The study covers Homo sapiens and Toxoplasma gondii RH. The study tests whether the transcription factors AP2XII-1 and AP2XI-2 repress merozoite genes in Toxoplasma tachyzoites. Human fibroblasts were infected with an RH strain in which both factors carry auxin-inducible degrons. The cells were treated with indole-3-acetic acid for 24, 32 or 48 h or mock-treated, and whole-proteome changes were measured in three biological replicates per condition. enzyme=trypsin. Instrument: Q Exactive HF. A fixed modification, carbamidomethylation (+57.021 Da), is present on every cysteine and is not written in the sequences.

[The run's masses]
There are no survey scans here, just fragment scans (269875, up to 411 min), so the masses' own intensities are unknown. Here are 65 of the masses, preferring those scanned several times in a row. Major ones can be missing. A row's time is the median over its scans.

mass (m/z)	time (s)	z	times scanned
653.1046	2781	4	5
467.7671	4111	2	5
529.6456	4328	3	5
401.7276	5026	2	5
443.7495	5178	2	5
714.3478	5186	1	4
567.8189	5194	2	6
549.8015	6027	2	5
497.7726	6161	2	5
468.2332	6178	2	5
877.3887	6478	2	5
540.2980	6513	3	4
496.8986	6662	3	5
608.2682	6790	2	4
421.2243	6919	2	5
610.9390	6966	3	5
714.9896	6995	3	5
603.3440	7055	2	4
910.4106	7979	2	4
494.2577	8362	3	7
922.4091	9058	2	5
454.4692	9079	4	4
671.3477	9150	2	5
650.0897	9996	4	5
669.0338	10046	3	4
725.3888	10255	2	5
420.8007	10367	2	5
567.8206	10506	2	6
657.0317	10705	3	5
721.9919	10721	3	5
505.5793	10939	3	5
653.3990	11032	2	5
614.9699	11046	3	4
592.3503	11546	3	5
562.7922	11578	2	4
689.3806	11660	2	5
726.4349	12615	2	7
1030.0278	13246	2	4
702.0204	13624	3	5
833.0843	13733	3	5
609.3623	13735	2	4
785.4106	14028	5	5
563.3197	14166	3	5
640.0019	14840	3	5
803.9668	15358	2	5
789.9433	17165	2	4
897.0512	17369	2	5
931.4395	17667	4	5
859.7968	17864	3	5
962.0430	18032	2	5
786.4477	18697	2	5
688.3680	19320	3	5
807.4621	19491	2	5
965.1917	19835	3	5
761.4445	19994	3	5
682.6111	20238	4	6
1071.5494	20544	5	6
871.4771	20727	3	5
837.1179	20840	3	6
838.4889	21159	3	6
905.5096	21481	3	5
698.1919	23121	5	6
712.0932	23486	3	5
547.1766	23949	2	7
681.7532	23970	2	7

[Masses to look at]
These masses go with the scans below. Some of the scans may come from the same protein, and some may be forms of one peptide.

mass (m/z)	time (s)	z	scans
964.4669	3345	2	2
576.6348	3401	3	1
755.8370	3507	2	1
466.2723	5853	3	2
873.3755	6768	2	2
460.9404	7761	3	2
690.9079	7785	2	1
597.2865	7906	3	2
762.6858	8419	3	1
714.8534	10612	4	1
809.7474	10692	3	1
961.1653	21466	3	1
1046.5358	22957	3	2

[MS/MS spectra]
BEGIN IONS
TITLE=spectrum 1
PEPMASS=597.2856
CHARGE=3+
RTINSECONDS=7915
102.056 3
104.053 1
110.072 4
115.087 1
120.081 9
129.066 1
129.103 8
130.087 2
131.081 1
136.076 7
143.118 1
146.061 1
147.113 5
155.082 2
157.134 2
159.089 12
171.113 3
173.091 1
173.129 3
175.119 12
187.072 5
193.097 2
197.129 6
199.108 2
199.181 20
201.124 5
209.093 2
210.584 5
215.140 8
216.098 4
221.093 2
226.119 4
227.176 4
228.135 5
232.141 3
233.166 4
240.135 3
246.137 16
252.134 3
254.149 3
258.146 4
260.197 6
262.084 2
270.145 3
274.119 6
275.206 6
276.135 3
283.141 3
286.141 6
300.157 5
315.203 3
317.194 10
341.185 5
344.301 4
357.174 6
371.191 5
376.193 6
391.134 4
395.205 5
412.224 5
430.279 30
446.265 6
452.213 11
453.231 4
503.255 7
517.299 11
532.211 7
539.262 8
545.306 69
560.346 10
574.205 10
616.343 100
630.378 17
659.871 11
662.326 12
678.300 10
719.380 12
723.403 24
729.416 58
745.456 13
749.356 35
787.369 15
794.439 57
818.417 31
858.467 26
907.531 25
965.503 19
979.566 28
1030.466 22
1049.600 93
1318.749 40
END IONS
Ion assignments: 102.06 [E immonium], 175.12 [y1], 187.07 [b2], 258.15 [a3], 286.14 [b3], 300.16 [int(LAD)], 317.19 [y3], 371.19 [int(ADLA)], 430.28 [y4], 532.21 [int(CEEL)], 545.31 [y5], 616.34 [y6], 858.47 [y8]
Possible sequences:
  GEVQQTCEELADLAAR - 0.99
Protein: Microneme protein MIC11 (BN1205_044690, B9PUW8, Toxoplasma gondii)

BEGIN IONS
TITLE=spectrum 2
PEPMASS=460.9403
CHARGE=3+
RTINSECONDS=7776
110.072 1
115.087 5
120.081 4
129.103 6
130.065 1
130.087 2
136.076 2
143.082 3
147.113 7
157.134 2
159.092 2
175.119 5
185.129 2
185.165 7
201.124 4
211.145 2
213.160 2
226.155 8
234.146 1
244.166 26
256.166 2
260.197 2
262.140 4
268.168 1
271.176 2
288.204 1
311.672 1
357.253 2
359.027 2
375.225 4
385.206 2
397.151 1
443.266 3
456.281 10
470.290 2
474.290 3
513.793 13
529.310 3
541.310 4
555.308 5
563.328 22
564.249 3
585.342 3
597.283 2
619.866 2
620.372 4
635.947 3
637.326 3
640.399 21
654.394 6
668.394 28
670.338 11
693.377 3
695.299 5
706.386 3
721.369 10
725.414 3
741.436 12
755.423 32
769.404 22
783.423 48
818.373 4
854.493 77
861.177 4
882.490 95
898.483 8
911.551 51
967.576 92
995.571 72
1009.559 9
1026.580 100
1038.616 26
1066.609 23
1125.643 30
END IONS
Ion assignments: 115.09 [a2], 129.10 [y1-18], 130.09 [y1-17], 143.08 [b2], 147.11 [y1], 226.16 [y2-18], 244.17 [y2], 256.17 [b3], 357.25 [y3], 385.21 [int(LVDG)], 456.28 [y8^2+], 513.79 [y9^2+], 563.33 [y10^2+], 585.34 [y5], 619.87 [y11^2+], 620.37 [y11^2+ isotope], 741.44 [y6], 911.55 [y8], 1009.56 [y9-17], 1026.58 [y9], 1125.64 [y10]
Possible sequences:
  AALVDGIRPMLPK - 0.99
Protein: Microneme protein MIC11 (BN1205_044690, B9PUW8, Toxoplasma gondii)

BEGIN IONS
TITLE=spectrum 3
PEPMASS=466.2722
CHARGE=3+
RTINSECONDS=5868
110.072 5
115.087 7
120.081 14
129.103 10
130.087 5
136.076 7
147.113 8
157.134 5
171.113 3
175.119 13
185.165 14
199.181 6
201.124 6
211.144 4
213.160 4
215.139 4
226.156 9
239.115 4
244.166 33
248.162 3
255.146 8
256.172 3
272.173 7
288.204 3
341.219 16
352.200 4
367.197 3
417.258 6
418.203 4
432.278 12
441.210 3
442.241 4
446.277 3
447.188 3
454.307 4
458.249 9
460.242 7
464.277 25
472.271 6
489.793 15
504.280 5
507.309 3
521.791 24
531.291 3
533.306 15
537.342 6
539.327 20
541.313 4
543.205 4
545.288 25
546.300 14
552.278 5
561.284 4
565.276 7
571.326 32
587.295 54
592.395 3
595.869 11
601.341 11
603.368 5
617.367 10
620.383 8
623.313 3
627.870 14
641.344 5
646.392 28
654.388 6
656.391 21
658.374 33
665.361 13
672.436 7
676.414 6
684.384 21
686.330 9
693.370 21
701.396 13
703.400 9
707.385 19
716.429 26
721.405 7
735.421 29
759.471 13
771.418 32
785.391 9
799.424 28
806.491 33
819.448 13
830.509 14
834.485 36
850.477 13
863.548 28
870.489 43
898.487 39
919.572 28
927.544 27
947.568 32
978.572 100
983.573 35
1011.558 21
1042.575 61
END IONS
Relative to scan 2, this peptide measures about 16.00 Da heavier. Shared peaks include that scan's y1 and y2. Shifted by that mass, divided by the ion's charge: that scan's y5 to 601.34, y8 to 927.54, y8^2+ to 464.28, y9 to 1042.58, y9^2+ to 521.79.
Ion assignments: 115.09 [a2], 129.10 [y1-18], 130.09 [y1-17], 147.11 [y1], 226.16 [y2-18], 244.17 [y2], 432.28 [y8-64^2+], 464.28 [y8^2+], 489.79 [y9-64^2+], 521.79 [y9^2+], 537.34 [y5-64], 539.33 [y10-64^2+], 571.33 [y10^2+], 595.87 [y11-64^2+], 601.34 [y5], 627.87 [y11^2+], 863.55 [y8-64], 927.54 [y8], 978.57 [y9-64], 1042.58 [y9]
Possible sequences:
  AALVDGIRPM[+15.9949]LPK - 0.99
Protein: Microneme protein MIC11 (BN1205_044690, B9PUW8, Toxoplasma gondii)

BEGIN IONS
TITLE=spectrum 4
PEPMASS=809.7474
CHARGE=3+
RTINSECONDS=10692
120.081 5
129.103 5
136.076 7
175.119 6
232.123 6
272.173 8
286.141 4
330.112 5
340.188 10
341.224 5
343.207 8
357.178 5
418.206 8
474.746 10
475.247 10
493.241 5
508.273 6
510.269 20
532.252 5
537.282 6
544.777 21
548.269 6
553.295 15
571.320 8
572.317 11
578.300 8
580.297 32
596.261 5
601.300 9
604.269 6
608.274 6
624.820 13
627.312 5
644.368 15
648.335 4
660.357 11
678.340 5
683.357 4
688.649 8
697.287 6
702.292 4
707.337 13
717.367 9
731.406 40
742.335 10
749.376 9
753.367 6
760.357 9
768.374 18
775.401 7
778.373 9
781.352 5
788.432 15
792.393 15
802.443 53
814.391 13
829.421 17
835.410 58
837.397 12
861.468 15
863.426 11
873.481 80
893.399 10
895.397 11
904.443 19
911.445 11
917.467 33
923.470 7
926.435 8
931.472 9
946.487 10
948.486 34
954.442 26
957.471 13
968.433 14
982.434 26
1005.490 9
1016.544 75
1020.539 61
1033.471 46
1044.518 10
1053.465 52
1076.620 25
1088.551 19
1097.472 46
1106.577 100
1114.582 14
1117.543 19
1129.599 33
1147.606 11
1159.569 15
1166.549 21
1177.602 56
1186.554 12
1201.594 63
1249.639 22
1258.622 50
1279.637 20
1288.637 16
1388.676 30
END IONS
Ion assignments: 120.08 [F immonium], 175.12 [y1], 272.17 [y2], 343.21 [y3], 418.21 [b7^2+], 474.75 [b8^2+], 475.25 [b8^2+ isotope], 510.27 [b9^2+], 544.78 [b10-18^2+], 578.30 [b5], 580.30 [b11-18^2+], 624.82 [b12^2+], 644.37 [y6], 707.34 [b6], 731.41 [y7], 768.37 [b15-18^2+], 802.44 [y8], 835.41 [b7], 873.48 [y9], 926.44 [b19-18^2+], 931.47 [b8-17], 948.49 [b8], 1020.54 [y10], 1044.52 [y21-17^2+], 1088.55 [y22^2+], 1106.58 [b10], 1117.54 [b23-18^2+], 1159.57 [b11-18], 1177.60 [b11], 1249.64 [y13], 1388.68 [b14-18]
Possible sequences:
  HLAQQEQLASAAASFAASSTLAPR as its M+1 isotope - 0.90
Protein: Enhancer of polycomb-like protein (TGRH88_044680, A0A7J6K1R1, Toxoplasma gondii)

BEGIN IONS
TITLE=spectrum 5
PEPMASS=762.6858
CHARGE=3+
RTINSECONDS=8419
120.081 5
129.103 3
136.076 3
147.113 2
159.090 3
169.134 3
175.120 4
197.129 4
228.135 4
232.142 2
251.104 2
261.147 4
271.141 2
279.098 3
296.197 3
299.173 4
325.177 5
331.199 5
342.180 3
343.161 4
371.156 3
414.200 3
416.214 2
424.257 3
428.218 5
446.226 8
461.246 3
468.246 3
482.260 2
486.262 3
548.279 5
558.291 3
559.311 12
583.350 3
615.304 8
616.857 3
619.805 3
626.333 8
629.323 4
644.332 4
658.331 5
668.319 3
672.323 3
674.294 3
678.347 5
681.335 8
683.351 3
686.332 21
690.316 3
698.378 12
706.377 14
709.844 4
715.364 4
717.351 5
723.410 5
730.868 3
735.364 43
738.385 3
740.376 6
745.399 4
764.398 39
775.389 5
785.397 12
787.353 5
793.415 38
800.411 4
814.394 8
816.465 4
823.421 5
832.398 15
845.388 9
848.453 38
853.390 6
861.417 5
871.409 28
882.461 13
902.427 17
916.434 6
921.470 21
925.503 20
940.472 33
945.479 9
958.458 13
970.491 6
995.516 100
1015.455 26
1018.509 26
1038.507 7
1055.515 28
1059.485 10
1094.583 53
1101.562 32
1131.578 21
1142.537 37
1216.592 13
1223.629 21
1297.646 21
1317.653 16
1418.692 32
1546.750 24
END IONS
Ion assignments: 120.08 [F immonium], 129.10 [y1-18], 147.11 [y1], 331.20 [y3], 428.22 [y4-18], 446.23 [y4], 468.25 [b4-18], 486.26 [b4], 559.31 [y5], 615.30 [b5], 668.32 [b6-18], 686.33 [b6], 706.38 [y6], 775.39 [y7-18], 785.40 [b7], 793.42 [y7], 940.47 [y8], 1015.46 [b9], 1055.52 [y9], 1142.54 [y10]
Possible sequences:
  LDKEEAVDDESDFSFLDSPK - 0.99
Protein: Microneme protein MIC11 (BN1205_044690, B9PUW8, Toxoplasma gondii)
Probable co-eluting peptide: AAVGAAPVVQTTDGVLFHSGDAAK [z=3] - 299.17 [b4], 832.40 [y8], 945.48 [y9], 1216.59 [y12], 1317.65 [y13], 1418.69 [y14], 1546.75 [y15]

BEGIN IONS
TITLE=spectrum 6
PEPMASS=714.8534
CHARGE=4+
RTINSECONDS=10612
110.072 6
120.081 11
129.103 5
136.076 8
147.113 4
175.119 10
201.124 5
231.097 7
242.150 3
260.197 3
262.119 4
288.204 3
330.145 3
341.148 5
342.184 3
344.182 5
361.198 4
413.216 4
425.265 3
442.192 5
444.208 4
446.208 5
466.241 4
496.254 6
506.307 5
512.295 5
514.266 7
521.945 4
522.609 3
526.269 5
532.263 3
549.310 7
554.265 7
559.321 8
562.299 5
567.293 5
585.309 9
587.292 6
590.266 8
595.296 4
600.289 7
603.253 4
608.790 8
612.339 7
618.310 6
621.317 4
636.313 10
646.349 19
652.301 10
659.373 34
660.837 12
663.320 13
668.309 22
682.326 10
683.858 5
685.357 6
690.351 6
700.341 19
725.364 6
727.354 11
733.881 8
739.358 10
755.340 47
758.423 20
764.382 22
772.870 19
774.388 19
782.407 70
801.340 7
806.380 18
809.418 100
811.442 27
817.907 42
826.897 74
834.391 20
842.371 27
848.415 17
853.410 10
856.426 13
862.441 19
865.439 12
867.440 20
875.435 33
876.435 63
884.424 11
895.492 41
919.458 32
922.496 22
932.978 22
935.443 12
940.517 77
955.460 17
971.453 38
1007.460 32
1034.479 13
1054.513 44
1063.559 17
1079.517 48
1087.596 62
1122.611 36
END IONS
Ion assignments: 110.07 [H immonium], 120.08 [F immonium], 136.08 [Y immonium], 175.12 [y1], 330.15 [b3-18], 341.15 [int(PEN)], 342.18 [int(PPF)], 425.27 [y3], 442.19 [int(PENT)], 512.30 [y4], 514.27 [int(PPFAT)], 521.95 [y14^3+], 585.31 [int(PPFATA)], 612.34 [y11^2+], 659.37 [y5], 660.84 [y12-17^2+], 663.32 [b6], 725.36 [y13-17^2+], 733.88 [y13^2+], 758.42 [y6], 782.41 [y14^2+], 809.42 [y15-17^2+], 875.44 [y16^2+], 895.49 [y7], 1007.46 [b10], 1122.61 [y10]
Possible sequences:
  YSPPFATADGVDAPENTGGLHVFSLHR as its M+1 isotope - 0.99
Protein: Enhancer of polycomb-like protein (TGRH88_044680, A0A7J6K1R1, Toxoplasma gondii)

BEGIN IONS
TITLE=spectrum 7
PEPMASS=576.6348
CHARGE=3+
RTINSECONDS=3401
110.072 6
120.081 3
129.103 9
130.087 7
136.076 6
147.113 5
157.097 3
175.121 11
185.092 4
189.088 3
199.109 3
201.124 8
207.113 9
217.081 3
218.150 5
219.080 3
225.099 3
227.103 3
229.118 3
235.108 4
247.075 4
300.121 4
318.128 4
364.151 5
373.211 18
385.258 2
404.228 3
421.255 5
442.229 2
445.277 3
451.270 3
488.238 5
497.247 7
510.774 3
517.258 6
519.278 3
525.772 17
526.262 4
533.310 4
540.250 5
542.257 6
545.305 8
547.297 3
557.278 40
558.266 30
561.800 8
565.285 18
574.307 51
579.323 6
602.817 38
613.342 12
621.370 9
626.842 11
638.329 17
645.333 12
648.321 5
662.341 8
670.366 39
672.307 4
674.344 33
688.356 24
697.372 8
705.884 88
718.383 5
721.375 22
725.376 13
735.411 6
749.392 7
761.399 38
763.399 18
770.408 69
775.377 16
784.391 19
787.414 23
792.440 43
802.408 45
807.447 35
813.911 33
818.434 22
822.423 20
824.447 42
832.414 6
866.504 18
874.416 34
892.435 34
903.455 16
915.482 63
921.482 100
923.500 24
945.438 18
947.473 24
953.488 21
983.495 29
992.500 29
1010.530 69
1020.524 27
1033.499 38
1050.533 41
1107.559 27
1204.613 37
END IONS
Ion assignments: 110.07 [H immonium], 120.08 [F immonium], 175.12 [y1], 189.09 [b2], 300.12 [b3-18], 318.13 [b3], 545.31 [y4], 561.80 [y9-17^2+], 626.84 [y10^2+], 670.37 [y11^2+], 697.37 [y12-17^2+], 705.88 [y12^2+], 749.39 [y6], 761.40 [y13-18^2+], 770.41 [y13^2+], 813.91 [y14^2+], 983.50 [y8]
Possible sequences:
  TSEASIRPHGFLQER - 0.99
Protein: Microneme protein MIC11 (BN1205_044690, B9PUW8, Toxoplasma gondii)
Probable co-eluting peptide: VEEGGVQLYR [z=2] - 229.12 [b2], 451.27 [y3], 579.32 [y4], 735.41 [y6], 792.44 [y7], 921.48 [y8]

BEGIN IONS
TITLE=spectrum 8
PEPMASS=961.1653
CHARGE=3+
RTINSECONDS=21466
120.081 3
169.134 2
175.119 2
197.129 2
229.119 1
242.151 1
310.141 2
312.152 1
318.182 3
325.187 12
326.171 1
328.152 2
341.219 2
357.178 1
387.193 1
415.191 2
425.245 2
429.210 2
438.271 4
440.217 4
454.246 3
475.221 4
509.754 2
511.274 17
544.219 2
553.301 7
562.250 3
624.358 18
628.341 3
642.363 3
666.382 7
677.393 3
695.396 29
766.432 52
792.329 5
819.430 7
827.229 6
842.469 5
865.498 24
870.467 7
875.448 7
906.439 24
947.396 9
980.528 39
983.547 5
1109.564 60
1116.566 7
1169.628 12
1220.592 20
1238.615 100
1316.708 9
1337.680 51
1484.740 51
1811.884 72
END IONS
Ion assignments: 120.08 [F immonium], 169.13 [int(PV-28)], 175.12 [y1], 197.13 [int(PV)], 229.12 [b2], 242.15 [int(QL)], 310.14 [int(PTE-18)], 318.18 [int(LGF)], 325.19 [int(PVQ)], 326.17 [b3], 328.15 [int(PTE)], 341.22 [int(VQL)], 357.18 [int(DVAA)], 425.25 [b4], 438.27 [int(PVQL)], 440.22 [int(DPVQ)], 454.25 [y4], 475.22 [int(PTEF)], 511.27 [y5], 553.30 [b5], 624.36 [y6], 642.36 [int(PVQLGF)], 666.38 [b6], 695.40 [y7], 766.43 [y8], 865.50 [y9], 870.47 [b8], 906.44 [y17^2+], 980.53 [y10], 983.55 [b9], 1109.56 [y11], 1220.59 [y12-18], 1238.62 [y12], 1337.68 [y13], 1484.74 [y14], 1811.88 [y17]
Possible sequences:
  IDPVQLGFLSPTEFVEEDVAALGAAHR - 0.99
Protein: Enhancer of polycomb-like protein (TGRH88_044680, A0A7J6K1R1, Toxoplasma gondii)

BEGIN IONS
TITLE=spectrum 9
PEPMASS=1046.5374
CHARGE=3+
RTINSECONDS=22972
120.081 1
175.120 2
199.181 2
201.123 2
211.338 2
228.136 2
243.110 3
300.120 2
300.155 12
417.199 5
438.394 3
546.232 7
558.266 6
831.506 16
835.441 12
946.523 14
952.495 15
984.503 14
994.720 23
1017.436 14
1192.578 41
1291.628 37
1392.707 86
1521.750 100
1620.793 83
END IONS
Ion assignments: 120.08 [F immonium], 175.12 [y1], 201.12 [int(TV)], 228.14 [int(LN)], 243.11 [int(NQ)], 300.16 [b3], 417.20 [int(VSET)], 831.51 [y8], 946.52 [y9], 984.50 [y18^2+], 1192.58 [y22^2+], 1291.63 [y12], 1392.71 [y13], 1521.75 [y14], 1620.79 [y15]
Possible sequences:
  ADLLNQVSETVFSLVETTEDDKSAASIVR - 0.90
Protein: Microneme protein MIC11 (BN1205_044690, B9PUW8, Toxoplasma gondii)

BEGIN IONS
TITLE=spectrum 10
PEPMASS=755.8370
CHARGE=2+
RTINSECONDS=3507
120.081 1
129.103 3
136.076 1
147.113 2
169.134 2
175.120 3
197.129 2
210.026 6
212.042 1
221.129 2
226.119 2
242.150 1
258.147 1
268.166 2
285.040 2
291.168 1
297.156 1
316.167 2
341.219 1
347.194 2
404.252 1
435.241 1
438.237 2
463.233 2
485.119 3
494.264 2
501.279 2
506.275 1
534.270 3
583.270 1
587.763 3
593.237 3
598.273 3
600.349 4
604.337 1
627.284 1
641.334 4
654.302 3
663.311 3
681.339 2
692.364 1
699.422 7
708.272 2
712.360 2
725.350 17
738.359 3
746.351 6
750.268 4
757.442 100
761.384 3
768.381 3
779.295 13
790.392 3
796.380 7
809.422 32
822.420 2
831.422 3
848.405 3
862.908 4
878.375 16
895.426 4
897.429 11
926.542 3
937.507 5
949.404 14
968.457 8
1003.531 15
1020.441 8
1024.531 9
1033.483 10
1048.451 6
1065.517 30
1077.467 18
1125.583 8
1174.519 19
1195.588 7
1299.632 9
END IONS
Ion assignments: 120.08 [F immonium], 175.12 [y1], 583.27 [y4], 654.30 [y5], 725.35 [y6], 796.38 [y7], 897.43 [y8], 968.46 [y9], 1065.52 [y10]
Possible sequences:
  AGDSDPATAAATFCR - 0.98
Protein: Enhancer of polycomb-like protein (TGRH88_044680, A0A7J6K1R1, Toxoplasma gondii)

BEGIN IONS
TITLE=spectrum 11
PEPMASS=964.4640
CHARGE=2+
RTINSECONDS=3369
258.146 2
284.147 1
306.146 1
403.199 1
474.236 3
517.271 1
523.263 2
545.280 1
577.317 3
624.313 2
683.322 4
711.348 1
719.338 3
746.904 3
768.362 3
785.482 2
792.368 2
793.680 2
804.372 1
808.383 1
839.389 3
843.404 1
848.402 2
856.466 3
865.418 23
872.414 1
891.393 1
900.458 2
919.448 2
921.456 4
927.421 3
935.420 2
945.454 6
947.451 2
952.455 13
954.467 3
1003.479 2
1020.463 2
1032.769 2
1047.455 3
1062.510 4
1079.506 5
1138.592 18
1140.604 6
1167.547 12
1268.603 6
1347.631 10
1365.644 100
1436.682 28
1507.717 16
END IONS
Ion assignments: 258.15 [b3], 306.15 [int(AYA)], 403.20 [b4-18], 474.24 [b5-18], 523.26 [y5], 545.28 [b6-18], 624.31 [y6], 683.32 [y14^2+], 711.35 [y7], 768.36 [y8], 865.42 [y9], 935.42 [y10-17], 952.46 [y10], 1062.51 [y11-18], 1167.55 [y12], 1268.60 [y13], 1347.63 [y14-18], 1365.64 [y14], 1436.68 [y15], 1507.72 [y16]
Possible sequences:
  SVAYAAPTSQSPGSTGFSGR - 0.99
Protein: Enhancer of polycomb-like protein (TGRH88_044680, A0A7J6K1R1, Toxoplasma gondii)

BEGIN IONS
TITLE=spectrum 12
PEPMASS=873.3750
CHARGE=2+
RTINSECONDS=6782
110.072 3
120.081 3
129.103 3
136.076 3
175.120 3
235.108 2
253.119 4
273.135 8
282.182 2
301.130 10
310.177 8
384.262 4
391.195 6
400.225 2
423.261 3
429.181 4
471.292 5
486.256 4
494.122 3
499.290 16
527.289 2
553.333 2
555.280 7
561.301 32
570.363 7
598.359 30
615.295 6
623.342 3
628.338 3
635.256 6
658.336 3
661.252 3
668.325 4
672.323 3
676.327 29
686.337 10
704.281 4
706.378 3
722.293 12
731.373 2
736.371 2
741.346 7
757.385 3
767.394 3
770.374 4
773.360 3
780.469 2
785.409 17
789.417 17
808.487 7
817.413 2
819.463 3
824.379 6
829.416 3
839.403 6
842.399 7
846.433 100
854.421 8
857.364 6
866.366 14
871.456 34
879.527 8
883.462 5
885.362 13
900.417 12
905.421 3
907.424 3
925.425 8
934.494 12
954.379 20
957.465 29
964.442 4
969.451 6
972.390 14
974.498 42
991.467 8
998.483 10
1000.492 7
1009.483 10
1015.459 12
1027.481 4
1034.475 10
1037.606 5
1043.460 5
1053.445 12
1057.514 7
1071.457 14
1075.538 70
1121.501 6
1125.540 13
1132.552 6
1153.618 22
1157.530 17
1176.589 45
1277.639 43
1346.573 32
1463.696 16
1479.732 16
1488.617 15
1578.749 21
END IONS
Against scan 5, this peptide measures about 540.30 Da lighter. Shared peaks include scan 5's b4, b5, b6, b7 and b9. Moved by the same mass: that scan's y7 to 253.12 (y2 here).
Ion assignments: 120.08 [F immonium], 235.11 [y2-18], 253.12 [y2], 486.26 [b4], 615.30 [b5], 668.33 [b6-18], 686.34 [b6], 767.39 [b7-18], 785.41 [b7], 900.42 [b8], 1015.46 [b9], 1346.57 [b12]
Possible sequences:
  LDKEEAVDDESDFSF - 0.90
Protein: Microneme protein MIC11 (BN1205_044690, B9PUW8, Toxoplasma gondii)

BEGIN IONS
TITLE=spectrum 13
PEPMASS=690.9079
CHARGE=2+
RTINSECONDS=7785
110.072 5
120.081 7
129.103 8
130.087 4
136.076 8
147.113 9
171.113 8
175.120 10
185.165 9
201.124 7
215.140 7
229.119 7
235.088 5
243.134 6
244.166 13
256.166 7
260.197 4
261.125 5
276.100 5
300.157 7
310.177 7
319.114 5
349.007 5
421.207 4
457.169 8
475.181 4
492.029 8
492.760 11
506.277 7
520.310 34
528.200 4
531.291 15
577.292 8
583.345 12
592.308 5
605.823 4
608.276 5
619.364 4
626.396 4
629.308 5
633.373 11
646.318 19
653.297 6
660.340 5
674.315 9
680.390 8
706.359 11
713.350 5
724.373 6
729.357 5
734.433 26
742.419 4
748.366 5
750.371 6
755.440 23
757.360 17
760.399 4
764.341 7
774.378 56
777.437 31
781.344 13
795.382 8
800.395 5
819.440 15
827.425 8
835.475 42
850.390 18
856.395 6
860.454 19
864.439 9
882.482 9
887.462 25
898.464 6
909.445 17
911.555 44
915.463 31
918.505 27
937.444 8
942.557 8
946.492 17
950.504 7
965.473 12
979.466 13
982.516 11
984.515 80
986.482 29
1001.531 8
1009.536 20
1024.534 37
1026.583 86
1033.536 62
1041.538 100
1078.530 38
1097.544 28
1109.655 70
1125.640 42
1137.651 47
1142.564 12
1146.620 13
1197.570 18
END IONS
Same neutral mass as scan 2, at another charge and at about the same time. Shared peaks include scan 2's b3, y1, y2, y8, y9 and y10.
Ion assignments: 129.10 [y1-18], 130.09 [y1-17], 147.11 [y1], 244.17 [y2], 256.17 [b3], 911.56 [y8], 1026.58 [y9], 1109.66 [a11], 1125.64 [y10], 1137.65 [b11]
Possible sequences:
  AALVDGIRPMLPK - 0.90
Protein: Microneme protein MIC11 (BN1205_044690, B9PUW8, Toxoplasma gondii)
Probable co-eluting peptide: LDIGPLQDNLER [z=2] - 175.12 [y1], 229.12 [b2], 531.29 [y4], 646.32 [y5], 774.38 [y6], 887.46 [y7], 984.52 [y8], 1041.54 [y9]

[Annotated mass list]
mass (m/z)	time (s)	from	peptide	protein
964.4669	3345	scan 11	SVAYAAPTSQSPGSTGFSGR	Enhancer of polycomb-like protein (A0A7J6K1R1)
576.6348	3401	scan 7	TSEASIRPHGFLQER	Microneme protein MIC11 (B9PUW8)
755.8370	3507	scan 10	AGDSDPATAAATFCR	Enhancer of polycomb-like protein (A0A7J6K1R1)
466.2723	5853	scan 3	AALVDGIRPM[+15.9949]LPK	Microneme protein MIC11 (B9PUW8)
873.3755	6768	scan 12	LDKEEAVDDESDFSF	Microneme protein MIC11 (B9PUW8)
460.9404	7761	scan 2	AALVDGIRPMLPK	Microneme protein MIC11 (B9PUW8)
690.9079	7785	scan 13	AALVDGIRPMLPK	Microneme protein MIC11 (B9PUW8)
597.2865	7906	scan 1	GEVQQTCEELADLAAR	Microneme protein MIC11 (B9PUW8)
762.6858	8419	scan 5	LDKEEAVDDESDFSFLDSPK	Microneme protein MIC11 (B9PUW8)
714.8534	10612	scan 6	YSPPFATADGVDAPENTGGLHVFSLHR as its M+1 isotope	Enhancer of polycomb-like protein (A0A7J6K1R1)
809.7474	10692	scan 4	HLAQQEQLASAAASFAASSTLAPR as its M+1 isotope	Enhancer of polycomb-like protein (A0A7J6K1R1)
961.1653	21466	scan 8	IDPVQLGFLSPTEFVEEDVAALGAAHR	Enhancer of polycomb-like protein (A0A7J6K1R1)
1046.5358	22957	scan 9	ADLLNQVSETVFSLVETTEDDKSAASIVR	Microneme protein MIC11 (B9PUW8)

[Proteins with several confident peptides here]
- Scans 1, 2, 3, 5, 7, 9, 12 and 13: 6 peptides of Microneme protein MIC11 (BN1205_044690, B9PUW8, Toxoplasma gondii). These scans cover residues 40-68, 84-99, 112-146 and 169-181 of its 204 residues.
- Scans 4, 6, 8, 10 and 11: 5 peptides of Enhancer of polycomb-like protein (TGRH88_044680, A0A7J6K1R1, Toxoplasma gondii). These scans cover residues 121-147, 943-993, 1267-1286 and 1424-1438 of its 1474 residues.